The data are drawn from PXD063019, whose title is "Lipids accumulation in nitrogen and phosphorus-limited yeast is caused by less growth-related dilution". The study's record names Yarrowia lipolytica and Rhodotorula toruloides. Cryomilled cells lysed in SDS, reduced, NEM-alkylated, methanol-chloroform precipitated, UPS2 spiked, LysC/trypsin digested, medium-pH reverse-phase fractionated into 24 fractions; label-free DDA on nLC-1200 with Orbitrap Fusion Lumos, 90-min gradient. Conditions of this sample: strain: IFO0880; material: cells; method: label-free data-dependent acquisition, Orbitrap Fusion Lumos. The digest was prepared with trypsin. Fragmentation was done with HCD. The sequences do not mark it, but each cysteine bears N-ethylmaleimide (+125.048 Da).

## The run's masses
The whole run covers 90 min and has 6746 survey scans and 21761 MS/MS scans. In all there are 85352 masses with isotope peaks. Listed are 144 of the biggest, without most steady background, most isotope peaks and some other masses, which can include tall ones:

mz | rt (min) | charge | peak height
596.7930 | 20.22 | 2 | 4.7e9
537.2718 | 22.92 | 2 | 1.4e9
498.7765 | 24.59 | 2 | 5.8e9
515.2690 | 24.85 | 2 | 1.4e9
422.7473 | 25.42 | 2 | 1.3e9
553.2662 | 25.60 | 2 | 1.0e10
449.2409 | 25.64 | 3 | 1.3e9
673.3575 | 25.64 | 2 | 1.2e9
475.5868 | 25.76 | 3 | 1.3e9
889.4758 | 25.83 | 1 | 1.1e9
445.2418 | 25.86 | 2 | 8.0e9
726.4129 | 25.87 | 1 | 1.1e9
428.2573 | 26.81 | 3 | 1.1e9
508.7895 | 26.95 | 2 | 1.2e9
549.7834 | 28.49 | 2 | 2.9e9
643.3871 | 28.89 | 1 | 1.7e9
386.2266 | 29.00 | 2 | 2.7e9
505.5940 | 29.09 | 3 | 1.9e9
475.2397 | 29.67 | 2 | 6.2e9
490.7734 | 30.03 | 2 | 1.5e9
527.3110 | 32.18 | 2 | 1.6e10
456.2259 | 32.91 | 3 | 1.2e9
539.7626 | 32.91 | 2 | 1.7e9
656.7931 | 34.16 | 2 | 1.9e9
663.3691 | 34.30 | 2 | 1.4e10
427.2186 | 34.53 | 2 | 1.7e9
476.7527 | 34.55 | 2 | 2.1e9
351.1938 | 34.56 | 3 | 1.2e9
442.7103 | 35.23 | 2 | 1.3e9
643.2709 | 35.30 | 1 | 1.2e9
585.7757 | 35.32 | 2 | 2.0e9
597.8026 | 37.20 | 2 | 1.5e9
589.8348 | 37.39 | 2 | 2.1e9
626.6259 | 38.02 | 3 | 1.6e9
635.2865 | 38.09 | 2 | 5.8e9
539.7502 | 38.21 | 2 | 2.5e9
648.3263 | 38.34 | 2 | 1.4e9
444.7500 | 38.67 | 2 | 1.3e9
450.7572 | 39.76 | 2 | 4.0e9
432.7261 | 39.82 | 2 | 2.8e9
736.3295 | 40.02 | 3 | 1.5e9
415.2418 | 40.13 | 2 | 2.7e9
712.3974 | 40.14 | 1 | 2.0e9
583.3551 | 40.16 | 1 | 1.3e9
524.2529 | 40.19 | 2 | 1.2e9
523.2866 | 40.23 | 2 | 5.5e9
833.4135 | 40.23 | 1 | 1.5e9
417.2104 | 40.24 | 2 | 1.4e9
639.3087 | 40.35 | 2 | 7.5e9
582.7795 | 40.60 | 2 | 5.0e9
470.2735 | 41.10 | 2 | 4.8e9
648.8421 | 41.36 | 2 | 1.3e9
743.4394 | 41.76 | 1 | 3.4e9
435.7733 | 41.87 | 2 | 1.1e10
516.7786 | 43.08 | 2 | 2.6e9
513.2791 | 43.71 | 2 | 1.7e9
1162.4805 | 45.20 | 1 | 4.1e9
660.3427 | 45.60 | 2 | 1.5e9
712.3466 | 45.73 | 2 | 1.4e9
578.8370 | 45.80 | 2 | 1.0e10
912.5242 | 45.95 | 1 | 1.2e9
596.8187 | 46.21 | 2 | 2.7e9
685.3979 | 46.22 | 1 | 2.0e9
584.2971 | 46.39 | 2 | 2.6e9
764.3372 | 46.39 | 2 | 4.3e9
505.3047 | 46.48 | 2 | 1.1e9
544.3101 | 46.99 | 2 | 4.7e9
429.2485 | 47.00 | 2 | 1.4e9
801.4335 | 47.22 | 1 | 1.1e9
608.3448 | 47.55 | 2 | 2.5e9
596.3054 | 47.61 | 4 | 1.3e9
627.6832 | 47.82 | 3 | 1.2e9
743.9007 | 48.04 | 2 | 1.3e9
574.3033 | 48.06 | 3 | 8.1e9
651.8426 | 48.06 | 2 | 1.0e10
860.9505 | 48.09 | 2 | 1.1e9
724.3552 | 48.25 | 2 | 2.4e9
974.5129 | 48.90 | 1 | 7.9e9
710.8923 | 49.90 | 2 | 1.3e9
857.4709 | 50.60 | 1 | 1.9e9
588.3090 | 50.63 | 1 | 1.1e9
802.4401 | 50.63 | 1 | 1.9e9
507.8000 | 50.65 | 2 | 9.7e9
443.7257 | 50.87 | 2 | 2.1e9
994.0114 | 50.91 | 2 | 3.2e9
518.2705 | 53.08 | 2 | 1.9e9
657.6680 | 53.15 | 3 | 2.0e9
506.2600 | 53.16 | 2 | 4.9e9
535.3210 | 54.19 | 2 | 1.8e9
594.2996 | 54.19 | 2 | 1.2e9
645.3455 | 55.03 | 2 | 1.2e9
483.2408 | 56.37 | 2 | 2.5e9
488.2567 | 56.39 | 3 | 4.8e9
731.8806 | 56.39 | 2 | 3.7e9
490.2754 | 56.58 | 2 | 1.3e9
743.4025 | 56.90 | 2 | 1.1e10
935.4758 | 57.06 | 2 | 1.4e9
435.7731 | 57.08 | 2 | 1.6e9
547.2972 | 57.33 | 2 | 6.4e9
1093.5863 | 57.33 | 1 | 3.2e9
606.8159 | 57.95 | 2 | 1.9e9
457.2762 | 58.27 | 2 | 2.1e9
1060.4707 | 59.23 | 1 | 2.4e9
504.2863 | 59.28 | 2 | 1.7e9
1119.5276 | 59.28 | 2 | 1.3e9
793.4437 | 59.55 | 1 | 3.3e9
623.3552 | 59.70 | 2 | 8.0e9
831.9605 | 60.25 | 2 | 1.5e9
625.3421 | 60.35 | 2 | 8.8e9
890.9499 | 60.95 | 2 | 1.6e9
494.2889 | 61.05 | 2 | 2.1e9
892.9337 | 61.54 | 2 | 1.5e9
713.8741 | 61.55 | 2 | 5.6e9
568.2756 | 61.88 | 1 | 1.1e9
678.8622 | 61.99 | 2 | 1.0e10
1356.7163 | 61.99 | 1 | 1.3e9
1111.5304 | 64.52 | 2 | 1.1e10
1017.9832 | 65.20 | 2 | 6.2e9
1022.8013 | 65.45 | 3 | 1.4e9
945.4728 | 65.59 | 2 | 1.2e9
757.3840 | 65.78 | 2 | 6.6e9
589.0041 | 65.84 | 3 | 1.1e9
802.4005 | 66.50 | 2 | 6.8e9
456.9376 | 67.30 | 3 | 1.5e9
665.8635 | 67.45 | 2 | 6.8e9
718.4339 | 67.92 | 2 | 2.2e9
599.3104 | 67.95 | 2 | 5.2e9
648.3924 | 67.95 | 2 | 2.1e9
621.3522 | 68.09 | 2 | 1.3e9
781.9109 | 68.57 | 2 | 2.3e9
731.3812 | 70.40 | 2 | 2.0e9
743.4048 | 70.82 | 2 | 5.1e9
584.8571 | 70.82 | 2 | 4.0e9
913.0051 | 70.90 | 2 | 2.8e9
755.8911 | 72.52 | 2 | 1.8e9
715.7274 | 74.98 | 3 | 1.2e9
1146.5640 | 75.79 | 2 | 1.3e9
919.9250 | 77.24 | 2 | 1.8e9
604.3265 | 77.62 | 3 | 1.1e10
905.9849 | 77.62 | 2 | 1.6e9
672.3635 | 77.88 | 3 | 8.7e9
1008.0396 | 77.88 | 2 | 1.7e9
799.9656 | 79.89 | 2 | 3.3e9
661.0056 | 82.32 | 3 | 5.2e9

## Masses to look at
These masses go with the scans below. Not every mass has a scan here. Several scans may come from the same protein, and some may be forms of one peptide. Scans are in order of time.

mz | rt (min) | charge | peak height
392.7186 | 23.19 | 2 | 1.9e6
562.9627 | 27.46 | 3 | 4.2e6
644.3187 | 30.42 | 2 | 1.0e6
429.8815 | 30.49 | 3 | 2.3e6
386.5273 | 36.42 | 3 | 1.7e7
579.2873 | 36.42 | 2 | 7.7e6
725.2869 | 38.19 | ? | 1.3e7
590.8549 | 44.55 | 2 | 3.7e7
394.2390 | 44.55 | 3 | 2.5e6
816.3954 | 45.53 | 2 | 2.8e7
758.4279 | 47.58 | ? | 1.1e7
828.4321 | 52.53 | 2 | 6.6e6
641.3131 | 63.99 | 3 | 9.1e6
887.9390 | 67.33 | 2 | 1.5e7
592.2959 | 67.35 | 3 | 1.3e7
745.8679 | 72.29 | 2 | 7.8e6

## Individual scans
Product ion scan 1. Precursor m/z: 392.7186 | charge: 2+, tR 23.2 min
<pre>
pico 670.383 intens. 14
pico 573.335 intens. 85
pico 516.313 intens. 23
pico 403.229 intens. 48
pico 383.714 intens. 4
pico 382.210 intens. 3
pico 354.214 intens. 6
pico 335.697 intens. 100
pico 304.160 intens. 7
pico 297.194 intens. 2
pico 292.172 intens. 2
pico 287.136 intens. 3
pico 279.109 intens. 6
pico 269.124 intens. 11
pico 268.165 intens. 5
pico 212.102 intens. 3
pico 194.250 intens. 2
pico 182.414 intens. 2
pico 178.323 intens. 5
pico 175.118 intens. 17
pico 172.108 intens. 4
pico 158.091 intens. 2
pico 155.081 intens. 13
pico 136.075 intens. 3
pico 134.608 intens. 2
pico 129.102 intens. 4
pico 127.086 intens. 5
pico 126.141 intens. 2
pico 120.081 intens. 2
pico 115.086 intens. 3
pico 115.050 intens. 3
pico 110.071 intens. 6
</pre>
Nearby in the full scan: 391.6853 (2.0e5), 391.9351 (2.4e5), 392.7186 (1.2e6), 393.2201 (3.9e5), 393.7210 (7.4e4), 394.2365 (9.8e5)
Fragment annotation: 175.118: y1 +R | 304.160: y2 +E | 403.229: y3 +V | 516.313: y4 +I | 573.335: y5 +G | 670.383: y6 +P | 335.697: y6 2+ | 115.050: b2 +GG | 212.102: b3 +P | 269.124: b4 +G | 382.210: b5 +I | 158.091: y1-NH3 | 287.136: y2-NH3 | 354.214: a5 | 383.714: prec-H2O 2+ | 127.086: internal GP-CO | 155.081: internal GP | 268.165: internal PGI
Potential peptides:
  GGPGIVER: firm
Source protein: Dynactin subunit 4 (RHTO0S_13e00518g, A0A061BFQ2)

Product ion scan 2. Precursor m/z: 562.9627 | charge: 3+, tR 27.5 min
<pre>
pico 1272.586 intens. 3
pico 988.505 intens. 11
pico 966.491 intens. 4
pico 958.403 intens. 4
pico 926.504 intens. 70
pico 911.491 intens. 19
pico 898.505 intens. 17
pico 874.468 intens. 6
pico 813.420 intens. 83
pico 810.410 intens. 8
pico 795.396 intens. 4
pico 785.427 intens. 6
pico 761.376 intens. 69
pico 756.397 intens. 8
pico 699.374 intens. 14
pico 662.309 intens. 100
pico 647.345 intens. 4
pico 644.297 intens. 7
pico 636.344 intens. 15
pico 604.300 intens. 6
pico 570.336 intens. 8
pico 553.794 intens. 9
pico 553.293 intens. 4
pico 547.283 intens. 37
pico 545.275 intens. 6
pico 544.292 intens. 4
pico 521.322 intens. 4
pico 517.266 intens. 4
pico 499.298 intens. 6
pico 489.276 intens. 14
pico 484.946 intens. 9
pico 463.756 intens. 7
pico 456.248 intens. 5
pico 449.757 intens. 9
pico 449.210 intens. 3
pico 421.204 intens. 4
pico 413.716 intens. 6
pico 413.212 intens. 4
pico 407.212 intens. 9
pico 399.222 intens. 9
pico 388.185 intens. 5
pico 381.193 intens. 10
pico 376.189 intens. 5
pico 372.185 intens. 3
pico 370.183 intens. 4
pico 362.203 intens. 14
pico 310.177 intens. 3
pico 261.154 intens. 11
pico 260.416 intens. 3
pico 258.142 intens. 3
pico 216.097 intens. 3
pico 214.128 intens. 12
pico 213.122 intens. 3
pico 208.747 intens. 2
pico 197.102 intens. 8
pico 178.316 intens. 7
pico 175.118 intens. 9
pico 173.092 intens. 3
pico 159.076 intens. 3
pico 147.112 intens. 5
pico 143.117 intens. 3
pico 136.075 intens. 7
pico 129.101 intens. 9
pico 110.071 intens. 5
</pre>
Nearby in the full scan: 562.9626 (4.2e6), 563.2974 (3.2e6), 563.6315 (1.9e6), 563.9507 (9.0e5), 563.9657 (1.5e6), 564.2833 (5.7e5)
Fragment annotation: 147.112: y1 +K | 261.154: y3 +GG | 362.203: y4 +T | 547.283: y6 +GQ | 662.309: y7 +D | 761.376: y8 +V | 381.193: y8 2+ | 874.468: y9 +L | 988.505: y11 +GG | 499.298: b4 | 570.336: b5 +A | 699.374: b6 +E | 756.397: b7 +G | 813.420: b8 +G | 407.212: b8 2+ | 926.504: b9 +L | 463.756: b9 2+ | 129.101: y1-H2O | 173.092: y4-NH3 2+ | 644.297: y7-H2O | 372.185: y8-H2O 2+ | 785.427: a8 | 898.505: a9 | 159.076: internal TG | 216.097: internal TGG
Potential peptides:
  LRTQAEGGLVDGQTGGK: firm
Source protein: Protein OS-9 homolog (FGENESH: predicted gene_1.559, A0A0K3C794)

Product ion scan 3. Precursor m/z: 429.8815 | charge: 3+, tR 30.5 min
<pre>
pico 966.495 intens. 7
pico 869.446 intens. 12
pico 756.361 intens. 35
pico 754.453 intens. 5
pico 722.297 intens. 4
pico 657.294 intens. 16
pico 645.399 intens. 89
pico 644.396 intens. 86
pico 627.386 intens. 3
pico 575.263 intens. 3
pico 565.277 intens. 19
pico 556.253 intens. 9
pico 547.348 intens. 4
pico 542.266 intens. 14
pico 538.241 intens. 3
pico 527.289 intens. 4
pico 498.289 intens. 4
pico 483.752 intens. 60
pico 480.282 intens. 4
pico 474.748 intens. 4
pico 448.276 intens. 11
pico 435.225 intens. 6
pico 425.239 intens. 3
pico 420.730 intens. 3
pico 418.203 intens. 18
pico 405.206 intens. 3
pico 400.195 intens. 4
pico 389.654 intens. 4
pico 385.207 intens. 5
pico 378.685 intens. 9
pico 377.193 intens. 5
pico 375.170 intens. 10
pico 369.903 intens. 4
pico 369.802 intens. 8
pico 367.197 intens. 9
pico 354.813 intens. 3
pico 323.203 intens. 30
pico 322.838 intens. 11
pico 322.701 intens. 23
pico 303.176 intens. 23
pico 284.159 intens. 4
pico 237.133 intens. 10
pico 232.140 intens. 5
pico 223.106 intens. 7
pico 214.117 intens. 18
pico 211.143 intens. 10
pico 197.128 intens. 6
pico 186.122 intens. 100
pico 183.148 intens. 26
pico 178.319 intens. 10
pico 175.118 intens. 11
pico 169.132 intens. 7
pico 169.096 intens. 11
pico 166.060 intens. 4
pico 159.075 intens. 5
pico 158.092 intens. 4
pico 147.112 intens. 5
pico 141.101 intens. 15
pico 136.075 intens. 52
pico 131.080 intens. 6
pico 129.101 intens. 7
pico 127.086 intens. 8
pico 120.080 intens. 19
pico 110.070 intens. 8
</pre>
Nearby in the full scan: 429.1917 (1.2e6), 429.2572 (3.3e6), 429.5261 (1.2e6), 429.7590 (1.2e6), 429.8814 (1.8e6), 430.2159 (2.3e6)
Fragment annotation: 175.118: y1 +R | 405.206: y3 +TE | 542.266: y4 +H | 657.294: y5 +D | 756.361: y6 +V | 378.685: y6 2+ | 869.446: y7 +I | 435.225: y7 2+ | 966.495: y8 +P | 483.752: y8 2+ | 322.838: y8 3+ | 565.277: y9 2+ +Y | 377.193: y9 3+ | 159.075: b2 +AS | 158.092: y1-NH3 | 474.748: y8-H2O 2+ | 131.080: a2 | 425.239: internal PIVD | 110.070: imm(H) | 136.075: imm(Y)
Potential peptides:
  ASYPIVDHTER: firm
Source protein: Putative guanyl nucleotide binding protein (FGENESH: predicted gene_1.682, A0A0K3CCF0)

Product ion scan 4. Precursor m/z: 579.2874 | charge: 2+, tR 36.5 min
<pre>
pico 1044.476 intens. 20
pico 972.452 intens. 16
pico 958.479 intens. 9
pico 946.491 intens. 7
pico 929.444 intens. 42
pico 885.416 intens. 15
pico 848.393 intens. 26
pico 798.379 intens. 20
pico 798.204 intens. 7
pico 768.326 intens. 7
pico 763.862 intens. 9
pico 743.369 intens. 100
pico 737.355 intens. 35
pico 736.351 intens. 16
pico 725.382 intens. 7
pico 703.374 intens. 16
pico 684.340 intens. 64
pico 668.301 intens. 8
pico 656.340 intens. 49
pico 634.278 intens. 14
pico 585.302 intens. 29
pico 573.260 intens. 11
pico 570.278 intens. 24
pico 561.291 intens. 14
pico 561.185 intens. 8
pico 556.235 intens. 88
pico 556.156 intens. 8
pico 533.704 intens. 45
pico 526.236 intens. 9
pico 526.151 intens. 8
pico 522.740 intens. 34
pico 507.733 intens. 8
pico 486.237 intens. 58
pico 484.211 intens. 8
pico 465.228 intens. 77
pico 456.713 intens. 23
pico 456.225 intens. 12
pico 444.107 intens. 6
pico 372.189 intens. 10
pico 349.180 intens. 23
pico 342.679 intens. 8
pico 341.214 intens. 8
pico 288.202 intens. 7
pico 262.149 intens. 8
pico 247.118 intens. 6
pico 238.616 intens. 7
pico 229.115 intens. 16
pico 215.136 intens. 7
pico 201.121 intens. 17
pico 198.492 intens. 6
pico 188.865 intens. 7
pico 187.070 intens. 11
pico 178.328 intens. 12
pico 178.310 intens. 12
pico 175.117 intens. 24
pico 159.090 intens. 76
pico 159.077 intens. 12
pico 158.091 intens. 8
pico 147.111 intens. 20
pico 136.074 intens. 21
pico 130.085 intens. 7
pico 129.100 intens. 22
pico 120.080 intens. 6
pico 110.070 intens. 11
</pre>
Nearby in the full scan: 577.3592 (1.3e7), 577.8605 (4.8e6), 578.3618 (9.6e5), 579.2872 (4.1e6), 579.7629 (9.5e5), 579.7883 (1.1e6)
Fragment annotation: 175.117: y1 +R | 262.149: y2 +S | 349.180: y3 +S | 486.237: y4 +H | 585.302: y5 +V | 656.340: y6 +A | 743.369: y7 +S | 372.189: y7 2+ | 929.444: y8 +W | 465.228: y8 2+ | 1044.476: y9 +D | 522.740: y9 2+ | 229.115: b2 +LD | 573.260: b5 +WSA | 158.091: y1-NH3 | 456.225: y8-H2O 2+ | 456.713: y8-NH3 2+ | 484.211: b4-H2O | 201.121: a2 | 570.278: prec-H2O 2+ | 110.070: imm(H) | 159.090: imm(W)
Potential peptides:
  LDWSAVHSSR: firm
Source protein: BY PROTMAP: gi|472583336|gb|EMS20979.1| S-adenosylmethionine-dependent methyltransferase [Rhodosporidium toruloides NP11] gi|647401749|emb|CDR48104.1| RHTO0S16e01332g1_1 [Rhodosporidium toruloides] (FGENESH: predicted gene_2.270, A0A0K3C9M9)
Apparently also in the isolation window: DASSNPACIR, charge 2, m/z 579.76; its peaks: 187.070: b2 | 288.202: y2 | 684.340: y5 | 798.379: y6 | 885.416: y7 | 972.452: y8

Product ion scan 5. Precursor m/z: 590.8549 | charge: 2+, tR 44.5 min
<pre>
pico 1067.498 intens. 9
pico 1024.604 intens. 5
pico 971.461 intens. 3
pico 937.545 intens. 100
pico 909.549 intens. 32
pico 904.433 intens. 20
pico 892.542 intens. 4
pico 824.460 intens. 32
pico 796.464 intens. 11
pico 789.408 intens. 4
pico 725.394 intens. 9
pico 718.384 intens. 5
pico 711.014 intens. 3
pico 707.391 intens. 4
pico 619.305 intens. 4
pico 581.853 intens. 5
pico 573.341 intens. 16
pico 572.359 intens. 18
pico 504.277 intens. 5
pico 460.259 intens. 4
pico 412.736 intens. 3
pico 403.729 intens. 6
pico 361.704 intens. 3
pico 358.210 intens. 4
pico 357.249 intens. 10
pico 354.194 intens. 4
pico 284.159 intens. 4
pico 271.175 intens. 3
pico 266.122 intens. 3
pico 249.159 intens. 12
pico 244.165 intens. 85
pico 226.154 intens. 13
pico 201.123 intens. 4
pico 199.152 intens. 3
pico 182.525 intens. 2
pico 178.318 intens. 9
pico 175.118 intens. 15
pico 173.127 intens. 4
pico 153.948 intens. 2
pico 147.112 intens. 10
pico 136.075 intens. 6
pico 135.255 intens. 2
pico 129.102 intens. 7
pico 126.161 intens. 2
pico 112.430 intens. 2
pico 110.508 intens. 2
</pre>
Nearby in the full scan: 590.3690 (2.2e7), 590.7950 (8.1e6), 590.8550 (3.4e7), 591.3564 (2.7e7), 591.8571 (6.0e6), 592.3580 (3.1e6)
Fragment annotation: 147.112: y1 +K | 244.165: y2 +P | 357.249: y3 +L | 1024.604: y10 | 725.394: b7 | 824.460: b8 +V | 412.736: b8 2+ | 937.545: b9 +L | 129.102: y1-H2O | 226.154: y2-H2O | 909.549: y9-H2O | 354.194: b7-H2O 2+ | 403.729: b8-H2O 2+ | 796.464: a8 | 581.853: prec-H2O 2+ | 173.127: internal SL-CO | 201.123: internal SL
Potential peptides:
  RPSLPSSVLPK: firm
Source protein: BY PROTMAP: gi|472583336|gb|EMS20979.1| S-adenosylmethionine-dependent methyltransferase [Rhodosporidium toruloides NP11] gi|647401749|emb|CDR48104.1| RHTO0S16e01332g1_1 [Rhodosporidium toruloides] (FGENESH: predicted gene_2.270, A0A0K3C9M9)
Apparently also in the isolation window: IYDAVDESIR, charge 2, m/z 590.79; its peaks: 175.118: y1 | 504.277: y4 | 619.305: y5 | 789.408: y7 | 904.433: y8 | 1067.498: y9

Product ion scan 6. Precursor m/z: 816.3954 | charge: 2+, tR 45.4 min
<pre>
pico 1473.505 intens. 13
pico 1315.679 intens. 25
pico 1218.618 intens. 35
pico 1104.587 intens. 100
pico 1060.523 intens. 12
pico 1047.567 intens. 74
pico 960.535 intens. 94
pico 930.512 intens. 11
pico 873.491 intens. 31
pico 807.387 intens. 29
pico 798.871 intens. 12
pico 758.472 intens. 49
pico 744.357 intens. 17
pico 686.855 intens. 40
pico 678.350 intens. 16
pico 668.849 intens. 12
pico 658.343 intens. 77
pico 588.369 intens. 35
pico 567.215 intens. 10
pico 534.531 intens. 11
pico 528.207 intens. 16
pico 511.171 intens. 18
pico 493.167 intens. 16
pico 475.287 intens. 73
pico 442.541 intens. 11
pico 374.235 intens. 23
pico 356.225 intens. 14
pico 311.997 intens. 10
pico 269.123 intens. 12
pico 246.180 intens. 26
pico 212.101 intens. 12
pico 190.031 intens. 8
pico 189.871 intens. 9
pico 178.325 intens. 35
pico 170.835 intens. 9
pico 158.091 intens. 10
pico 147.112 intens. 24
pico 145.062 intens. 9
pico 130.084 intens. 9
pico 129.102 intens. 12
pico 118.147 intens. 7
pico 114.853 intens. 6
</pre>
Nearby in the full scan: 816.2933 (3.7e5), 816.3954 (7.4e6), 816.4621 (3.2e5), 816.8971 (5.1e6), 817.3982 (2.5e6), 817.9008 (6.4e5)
Fragment annotation: 147.112: y1 +K | 246.180: y2 +V | 374.235: y3 +Q | 475.287: y4 +T | 588.369: y5 +L | 758.472: y7 +GL | 873.491: y8 +D | 960.535: y9 +S | 1047.567: y10 +S | 1104.587: y11 +G | 1218.618: y12 +N | 1315.679: y13 +P | 658.343: y13 2+ | 686.855: y14 2+ +G | 744.357: y15 2+ +D | 145.062: b2 +SG | 528.207: b6 | 129.102: y1-H2O | 130.084: y1-NH3 | 678.350: y14-NH3 2+ | 511.171: b6-NH3 | 567.215: b7-H2O | 807.387: prec-H2O 2+ | 212.101: internal PN | 269.123: internal GPN
Potential peptides:
  SGDGPNGSSDGLLTQVK: firm
Source protein: Protein OS-9 homolog (FGENESH: predicted gene_1.559, A0A0K3C794)

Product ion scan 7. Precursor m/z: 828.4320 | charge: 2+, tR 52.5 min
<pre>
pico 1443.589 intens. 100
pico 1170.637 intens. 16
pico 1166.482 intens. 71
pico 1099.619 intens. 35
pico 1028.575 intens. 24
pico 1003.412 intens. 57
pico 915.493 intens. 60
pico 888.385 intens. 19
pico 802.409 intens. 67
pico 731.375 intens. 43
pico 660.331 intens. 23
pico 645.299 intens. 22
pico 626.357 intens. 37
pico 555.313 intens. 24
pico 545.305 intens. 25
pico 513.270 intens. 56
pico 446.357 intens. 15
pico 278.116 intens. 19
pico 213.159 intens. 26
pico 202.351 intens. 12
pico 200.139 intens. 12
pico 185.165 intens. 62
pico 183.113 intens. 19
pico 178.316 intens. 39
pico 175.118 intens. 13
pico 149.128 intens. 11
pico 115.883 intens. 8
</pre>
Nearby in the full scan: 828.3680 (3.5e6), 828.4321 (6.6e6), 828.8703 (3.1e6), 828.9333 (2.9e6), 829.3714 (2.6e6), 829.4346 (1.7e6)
Fragment annotation: 545.305: y7 | 660.331: y8 +N[+0.9840] | 731.375: y9 +A | 802.409: y10 +A | 915.493: y11 +L | 1028.575: y12 +L | 1099.619: y13 +A | 1170.637: y14 +A | 200.139: a2
Potential peptides:
  QVEEAALLAAN[+0.9840]GGGVGAK: good
Source protein: Protein OS-9 homolog (FGENESH: predicted gene_1.559, A0A0K3C794)

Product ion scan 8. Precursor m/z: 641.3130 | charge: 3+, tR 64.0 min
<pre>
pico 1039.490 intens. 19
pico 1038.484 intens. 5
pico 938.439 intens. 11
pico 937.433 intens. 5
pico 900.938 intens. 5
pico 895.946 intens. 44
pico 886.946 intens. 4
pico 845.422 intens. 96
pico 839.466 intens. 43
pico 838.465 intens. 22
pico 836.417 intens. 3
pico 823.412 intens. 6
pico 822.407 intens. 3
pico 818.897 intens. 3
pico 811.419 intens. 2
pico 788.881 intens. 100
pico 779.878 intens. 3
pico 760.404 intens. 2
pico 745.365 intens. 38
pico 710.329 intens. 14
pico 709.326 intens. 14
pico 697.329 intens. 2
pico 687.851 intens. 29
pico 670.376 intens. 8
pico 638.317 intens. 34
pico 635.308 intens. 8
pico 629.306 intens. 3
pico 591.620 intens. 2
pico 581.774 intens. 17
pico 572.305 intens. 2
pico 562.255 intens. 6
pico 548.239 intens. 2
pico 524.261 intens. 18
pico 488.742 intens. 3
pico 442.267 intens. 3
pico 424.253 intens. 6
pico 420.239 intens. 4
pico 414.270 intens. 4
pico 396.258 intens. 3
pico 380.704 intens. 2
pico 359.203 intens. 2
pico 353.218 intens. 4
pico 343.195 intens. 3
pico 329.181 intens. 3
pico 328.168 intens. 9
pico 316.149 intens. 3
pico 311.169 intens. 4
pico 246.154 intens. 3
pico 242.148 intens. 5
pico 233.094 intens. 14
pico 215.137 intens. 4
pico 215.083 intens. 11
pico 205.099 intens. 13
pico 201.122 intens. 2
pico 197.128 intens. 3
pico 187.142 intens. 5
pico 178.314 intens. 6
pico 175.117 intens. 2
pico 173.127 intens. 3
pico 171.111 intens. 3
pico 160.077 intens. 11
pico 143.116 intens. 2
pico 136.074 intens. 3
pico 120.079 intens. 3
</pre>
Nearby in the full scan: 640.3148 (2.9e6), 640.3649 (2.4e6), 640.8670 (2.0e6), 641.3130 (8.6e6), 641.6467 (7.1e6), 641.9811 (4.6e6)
Fragment annotation: 175.117: y1 +R | 359.203: y3 +PS | 380.704: y7 2+ | 488.742: y9 2+ +SE | 524.261: y10 2+ +A | 581.774: y11 2+ +D | 638.317: y12 2+ +L | 687.851: y13 2+ +V | 745.365: y14 2+ +D | 788.881: y15 2+ +S | 845.422: y16 2+ +L | 895.946: y17 2+ +T | 233.094: b2 +MT | 548.239: b5 +LSD | 779.878: y15-H2O 2+ | 836.417: y16-H2O 2+ | 886.946: y17-H2O 2+ | 215.083: b2-H2O | 328.168: b3-H2O | 205.099: a2 | 635.308: prec-H2O 3+ | 173.127: internal LS-CO | 187.142: internal TL-CO | 197.128: internal TL-H2O | 201.122: internal LS | 215.137: internal TL | 316.149: internal LSD
Potential peptides:
  MTLSDVLDASEGSTRPSR: firm
Source protein: Proteophosphoglycan ppg4 (FGENESH: predicted gene_6.132, A0A0K3CC98)
Apparently also in the isolation window: GLASLPAPPELSK, charge 2, m/z 640.37; its peaks: 171.111: b2 | 242.148: b3 | 329.181: b4 | 442.267: b5 | 670.376: y6 | 838.465: y8

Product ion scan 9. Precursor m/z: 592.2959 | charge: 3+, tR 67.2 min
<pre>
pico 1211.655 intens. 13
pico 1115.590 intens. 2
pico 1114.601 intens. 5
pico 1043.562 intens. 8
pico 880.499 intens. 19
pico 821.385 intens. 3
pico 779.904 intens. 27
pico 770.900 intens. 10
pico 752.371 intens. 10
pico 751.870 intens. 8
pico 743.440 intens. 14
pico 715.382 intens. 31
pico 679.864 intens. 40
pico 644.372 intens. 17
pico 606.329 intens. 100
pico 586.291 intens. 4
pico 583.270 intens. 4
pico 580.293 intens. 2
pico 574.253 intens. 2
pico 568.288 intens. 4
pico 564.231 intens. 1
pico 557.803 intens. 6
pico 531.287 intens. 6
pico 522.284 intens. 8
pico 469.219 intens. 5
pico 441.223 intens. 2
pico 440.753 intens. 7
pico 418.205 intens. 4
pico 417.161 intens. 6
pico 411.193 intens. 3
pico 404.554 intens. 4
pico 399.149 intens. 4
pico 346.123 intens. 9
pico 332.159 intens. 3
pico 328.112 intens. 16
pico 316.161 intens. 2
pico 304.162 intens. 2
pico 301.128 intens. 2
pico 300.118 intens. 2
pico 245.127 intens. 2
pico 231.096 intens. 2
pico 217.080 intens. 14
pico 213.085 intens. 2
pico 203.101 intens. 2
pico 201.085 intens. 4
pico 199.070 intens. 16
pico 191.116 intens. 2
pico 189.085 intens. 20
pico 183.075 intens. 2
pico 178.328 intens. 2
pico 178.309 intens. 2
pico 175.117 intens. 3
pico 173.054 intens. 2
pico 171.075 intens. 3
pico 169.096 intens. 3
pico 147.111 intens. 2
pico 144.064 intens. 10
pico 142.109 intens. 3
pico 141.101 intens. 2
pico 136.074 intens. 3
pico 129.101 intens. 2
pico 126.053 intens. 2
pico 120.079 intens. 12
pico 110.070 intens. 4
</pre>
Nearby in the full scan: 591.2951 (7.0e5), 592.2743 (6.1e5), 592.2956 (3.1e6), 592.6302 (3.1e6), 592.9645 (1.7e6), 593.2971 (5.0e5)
Fragment annotation: 175.117: y1 +R | 304.162: y2 +E | 418.205: y3 +N | 531.287: y4 +L | 644.372: y5 +L | 743.440: y6 +V | 880.499: y7 +H | 440.753: y7 2+ | 1043.562: y8 +Y | 522.284: y8 2+ | 1114.601: y9 +A | 557.803: y9 2+ | 1211.655: y10 +P | 606.329: y10 2+ | 679.864: y11 2+ +F | 715.382: y12 2+ +A | 779.904: y13 2+ +E | 217.080: b2 +DT | 346.123: b3 +E | 417.161: b4 +A | 564.231: b5 +F | 770.900: y13-H2O 2+ | 199.070: b2-H2O | 328.112: b3-H2O | 399.149: b4-H2O | 189.085: a2 | 586.291: prec-H2O 3+ | 141.101: internal PA-CO | 169.096: internal PA | 183.075: internal EA-H2O | 201.085: internal EA | 203.101: internal TE-CO | 213.085: internal TE-H2O | 231.096: internal TE | 245.127: internal FP | 301.128: internal YH | 332.159: internal PAY | 469.219: internal PAYH | 568.288: internal PAYHV | 110.070: imm(H) | 120.079: imm(F) | 136.074: imm(Y)
Potential peptides:
  DTEAFPAYHVLLNER: firm
Source protein: Protein OS-9 homolog (FGENESH: predicted gene_1.559, A0A0K3C794)

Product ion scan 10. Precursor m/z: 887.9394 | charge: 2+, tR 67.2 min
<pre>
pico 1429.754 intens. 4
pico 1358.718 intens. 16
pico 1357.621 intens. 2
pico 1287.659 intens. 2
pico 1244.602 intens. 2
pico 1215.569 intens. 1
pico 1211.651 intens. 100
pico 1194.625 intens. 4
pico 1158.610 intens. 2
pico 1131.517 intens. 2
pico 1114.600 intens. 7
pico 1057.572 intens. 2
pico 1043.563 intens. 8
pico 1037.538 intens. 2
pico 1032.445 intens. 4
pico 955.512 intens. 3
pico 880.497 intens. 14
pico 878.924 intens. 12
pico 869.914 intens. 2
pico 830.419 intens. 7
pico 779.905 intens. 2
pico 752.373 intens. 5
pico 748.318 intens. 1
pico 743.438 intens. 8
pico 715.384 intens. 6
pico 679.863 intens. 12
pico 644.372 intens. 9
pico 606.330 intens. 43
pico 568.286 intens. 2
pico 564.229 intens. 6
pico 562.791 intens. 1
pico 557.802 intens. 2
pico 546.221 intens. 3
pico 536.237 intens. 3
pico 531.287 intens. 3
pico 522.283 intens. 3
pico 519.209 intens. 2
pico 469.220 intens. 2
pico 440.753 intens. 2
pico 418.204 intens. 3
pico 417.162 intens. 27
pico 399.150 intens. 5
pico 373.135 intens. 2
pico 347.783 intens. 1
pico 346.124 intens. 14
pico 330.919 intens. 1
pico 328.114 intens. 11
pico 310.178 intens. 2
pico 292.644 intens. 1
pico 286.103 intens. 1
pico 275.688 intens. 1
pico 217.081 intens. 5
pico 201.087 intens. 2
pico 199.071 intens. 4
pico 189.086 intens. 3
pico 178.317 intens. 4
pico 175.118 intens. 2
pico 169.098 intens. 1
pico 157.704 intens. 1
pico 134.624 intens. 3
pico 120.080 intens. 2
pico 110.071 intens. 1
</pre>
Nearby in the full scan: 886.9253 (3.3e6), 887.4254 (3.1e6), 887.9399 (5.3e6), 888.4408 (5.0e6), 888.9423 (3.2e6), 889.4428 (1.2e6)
The same neutral mass as scan 9, at another charge and at about the same time. The peaks in common include scan 9's y8 2+, y9, y9 2+, y10, y10 2+, y11 2+, y12 2+ and y13 2+.
Fragment annotation: 175.118: y1 +R | 418.204: y3 +NE | 531.287: y4 +L | 644.372: y5 +L | 743.438: y6 +V | 880.497: y7 +H | 440.753: y7 2+ | 1043.563: y8 +Y | 522.283: y8 2+ | 1114.600: y9 +A | 557.802: y9 2+ | 1211.651: y10 +P | 606.330: y10 2+ | 1358.718: y11 +F | 679.863: y11 2+ | 1429.754: y12 +A | 715.384: y12 2+ | 779.905: y13 2+ +E | 830.419: y14 2+ +T | 217.081: b2 +DT | 346.124: b3 +E | 417.162: b4 +A | 564.229: b5 +F | 1032.445: b9 | 1131.517: b10 +V | 1244.602: b11 +L | 1194.625: y10-NH3 | 199.071: b2-H2O | 328.114: b3-H2O | 399.150: b4-H2O | 546.221: b5-H2O | 189.086: a2 | 536.237: a5 | 169.098: internal PA | 201.087: internal EA | 469.220: internal PAYH | 568.286: internal PAYHV | 110.071: imm(H) | 120.080: imm(F)
Potential peptides:
  DTEAFPAYHVLLNER: firm
Source protein: Protein OS-9 homolog (FGENESH: predicted gene_1.559, A0A0K3C794)

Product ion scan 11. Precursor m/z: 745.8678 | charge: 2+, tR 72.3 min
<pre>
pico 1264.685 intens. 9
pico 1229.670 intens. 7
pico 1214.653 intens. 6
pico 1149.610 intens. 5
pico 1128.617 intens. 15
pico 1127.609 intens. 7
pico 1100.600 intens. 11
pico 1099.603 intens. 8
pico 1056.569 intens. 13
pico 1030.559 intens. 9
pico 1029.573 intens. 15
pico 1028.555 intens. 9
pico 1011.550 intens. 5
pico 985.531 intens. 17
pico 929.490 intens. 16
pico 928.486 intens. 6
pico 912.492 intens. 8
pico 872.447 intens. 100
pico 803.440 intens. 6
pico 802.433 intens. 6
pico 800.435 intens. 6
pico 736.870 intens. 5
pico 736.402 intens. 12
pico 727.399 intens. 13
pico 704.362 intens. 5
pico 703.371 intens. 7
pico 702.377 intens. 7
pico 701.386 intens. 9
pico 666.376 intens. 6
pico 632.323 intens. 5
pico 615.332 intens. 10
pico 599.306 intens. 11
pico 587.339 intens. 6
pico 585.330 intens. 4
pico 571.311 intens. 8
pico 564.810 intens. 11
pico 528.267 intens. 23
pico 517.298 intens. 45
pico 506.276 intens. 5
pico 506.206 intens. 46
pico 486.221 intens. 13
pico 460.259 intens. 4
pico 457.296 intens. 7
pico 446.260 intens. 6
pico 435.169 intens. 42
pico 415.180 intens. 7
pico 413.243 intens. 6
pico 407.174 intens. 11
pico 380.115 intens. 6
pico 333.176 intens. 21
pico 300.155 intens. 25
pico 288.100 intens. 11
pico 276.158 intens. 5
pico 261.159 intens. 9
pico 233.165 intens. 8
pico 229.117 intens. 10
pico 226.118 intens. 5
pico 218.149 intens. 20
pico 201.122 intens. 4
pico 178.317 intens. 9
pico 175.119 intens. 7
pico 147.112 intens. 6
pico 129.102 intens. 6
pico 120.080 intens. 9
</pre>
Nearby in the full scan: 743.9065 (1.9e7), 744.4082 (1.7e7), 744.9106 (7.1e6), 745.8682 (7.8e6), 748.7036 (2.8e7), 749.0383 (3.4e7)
Fragment annotation: 147.112: y1 +K | 218.149: y2 +A | 704.362: y7 | 872.447: y9 +PA | 985.531: y10 +I | 1056.569: y11 +A | 288.100: b2 +[+42.0106]-MN | 435.169: b3 +F | 506.206: b4 +A | 129.102: y1-H2O | 201.122: y2-NH3 | 407.174: a3 | 736.870: prec-H2O 2+ | 120.080: imm(F)
Potential peptides:
  [+42.0106]-MNFAIPASEQAAAK: firm
Source protein: Origin recognition complex subunit 1 (FGENESH: predicted gene_7.104, A0A0K3CFZ7)

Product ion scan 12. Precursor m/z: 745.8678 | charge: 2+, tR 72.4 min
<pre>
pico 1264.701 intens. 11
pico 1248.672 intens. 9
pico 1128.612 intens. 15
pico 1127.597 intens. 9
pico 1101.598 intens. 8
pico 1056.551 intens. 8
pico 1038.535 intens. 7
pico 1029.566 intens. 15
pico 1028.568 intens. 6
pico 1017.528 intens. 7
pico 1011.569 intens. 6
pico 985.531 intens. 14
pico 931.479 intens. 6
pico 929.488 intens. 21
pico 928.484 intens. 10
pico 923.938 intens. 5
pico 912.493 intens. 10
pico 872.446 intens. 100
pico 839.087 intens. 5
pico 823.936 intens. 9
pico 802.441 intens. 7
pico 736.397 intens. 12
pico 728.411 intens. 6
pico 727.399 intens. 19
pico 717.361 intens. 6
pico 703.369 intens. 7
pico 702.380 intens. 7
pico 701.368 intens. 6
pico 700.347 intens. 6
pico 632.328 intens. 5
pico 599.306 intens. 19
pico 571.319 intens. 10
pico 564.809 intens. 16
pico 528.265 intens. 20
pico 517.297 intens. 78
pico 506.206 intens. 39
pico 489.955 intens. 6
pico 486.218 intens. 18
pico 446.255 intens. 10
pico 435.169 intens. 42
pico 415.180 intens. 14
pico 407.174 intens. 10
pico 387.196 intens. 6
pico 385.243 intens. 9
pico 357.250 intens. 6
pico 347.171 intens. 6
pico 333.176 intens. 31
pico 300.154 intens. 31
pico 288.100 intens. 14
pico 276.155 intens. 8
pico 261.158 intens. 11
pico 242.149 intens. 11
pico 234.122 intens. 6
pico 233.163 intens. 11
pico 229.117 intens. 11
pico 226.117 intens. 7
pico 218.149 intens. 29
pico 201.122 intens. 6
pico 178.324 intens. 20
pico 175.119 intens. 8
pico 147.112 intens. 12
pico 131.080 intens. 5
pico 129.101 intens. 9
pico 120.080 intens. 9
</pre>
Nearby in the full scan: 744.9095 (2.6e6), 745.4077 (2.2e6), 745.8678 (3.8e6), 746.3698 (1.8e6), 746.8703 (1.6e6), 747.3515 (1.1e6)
The same precursor as scan 11 and at about the same time. Recurring here: that scan's b2, b3, b4, y1, y2, y9, y10 and y11.
Fragment annotation: 147.112: y1 +K | 218.149: y2 +A | 872.446: y9 | 985.531: y10 +I | 1056.551: y11 +A | 288.100: b2 +[+42.0106]-MN | 435.169: b3 +F | 506.206: b4 +A | 129.101: y1-H2O | 201.122: y2-NH3 | 599.306: y6-H2O | 407.174: a3 | 120.080: imm(F)
Potential peptides:
  [+42.0106]-MNFAIPASEQAAAK: good
Source protein: Origin recognition complex subunit 1 (FGENESH: predicted gene_7.104, A0A0K3CFZ7)

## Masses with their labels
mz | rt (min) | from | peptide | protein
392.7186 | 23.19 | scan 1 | GGPGIVER | Dynactin subunit 4 (A0A061BFQ2)
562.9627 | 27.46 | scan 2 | LRTQAEGGLVDGQTGGK | Protein OS-9 homolog (A0A0K3C794)
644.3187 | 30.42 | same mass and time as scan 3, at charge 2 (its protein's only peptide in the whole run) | ASYPIVDHTER | Putative guanyl nucleotide binding protein (A0A0K3CCF0) (rests on one peptide)
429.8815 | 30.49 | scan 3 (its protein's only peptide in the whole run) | ASYPIVDHTER | Putative guanyl nucleotide binding protein (A0A0K3CCF0) (rests on one peptide)
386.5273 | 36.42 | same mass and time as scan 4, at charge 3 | LDWSAVHSSR | BY PROTMAP: gi|472583336|gb|EMS20979.1| S-adenosylmethionine-dependent methyltransferase [Rhodosporidium toruloides NP11] gi|647401749|emb|CDR48104.1| RHTO0S16e01332g1_1 [Rhodosporidium toruloides] (A0A0K3C9M9)
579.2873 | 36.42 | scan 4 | LDWSAVHSSR | BY PROTMAP: gi|472583336|gb|EMS20979.1| S-adenosylmethionine-dependent methyltransferase [Rhodosporidium toruloides NP11] gi|647401749|emb|CDR48104.1| RHTO0S16e01332g1_1 [Rhodosporidium toruloides] (A0A0K3C9M9)
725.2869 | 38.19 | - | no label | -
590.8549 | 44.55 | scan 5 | RPSLPSSVLPK | BY PROTMAP: gi|472583336|gb|EMS20979.1| S-adenosylmethionine-dependent methyltransferase [Rhodosporidium toruloides NP11] gi|647401749|emb|CDR48104.1| RHTO0S16e01332g1_1 [Rhodosporidium toruloides] (A0A0K3C9M9)
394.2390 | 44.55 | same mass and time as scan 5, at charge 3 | RPSLPSSVLPK | BY PROTMAP: gi|472583336|gb|EMS20979.1| S-adenosylmethionine-dependent methyltransferase [Rhodosporidium toruloides NP11] gi|647401749|emb|CDR48104.1| RHTO0S16e01332g1_1 [Rhodosporidium toruloides] (A0A0K3C9M9)
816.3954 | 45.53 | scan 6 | SGDGPNGSSDGLLTQVK | Protein OS-9 homolog (A0A0K3C794)
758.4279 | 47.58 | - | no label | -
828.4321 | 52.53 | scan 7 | QVEEAALLAAN[+0.9840]GGGVGAK | Protein OS-9 homolog (A0A0K3C794)
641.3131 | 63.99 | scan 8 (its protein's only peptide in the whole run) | MTLSDVLDASEGSTRPSR | Proteophosphoglycan ppg4 (A0A0K3CC98) (rests on one peptide)
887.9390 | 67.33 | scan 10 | DTEAFPAYHVLLNER | Protein OS-9 homolog (A0A0K3C794)
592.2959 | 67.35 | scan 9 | DTEAFPAYHVLLNER | Protein OS-9 homolog (A0A0K3C794)
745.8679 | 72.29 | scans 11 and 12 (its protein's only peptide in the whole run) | [+42.0106]-MNFAIPASEQAAAK | Origin recognition complex subunit 1 (A0A0K3CFZ7) (rests on one peptide)

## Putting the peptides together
- Scans 2, 6, 7, 9 and 10: 4 peptides of Protein OS-9 homolog (FGENESH: predicted gene_1.559, A0A0K3C794). These scans cover residues 62-76, 333-349, 974-990 and 1037-1054 of its 1448 residues.
- Scans 4 and 5: 2 peptides of BY PROTMAP: gi|472583336|gb|EMS20979.1| S-adenosylmethionine-dependent methyltransferase [Rhodosporidium toruloides NP11] gi|647401749|emb|CDR48104.1| RHTO0S16e01332g1_1 [Rhodosporidium toruloides] (FGENESH: predicted gene_2.270, A0A0K3C9M9). These scans cover residues 7-17 and 295-304 of its 492 residues.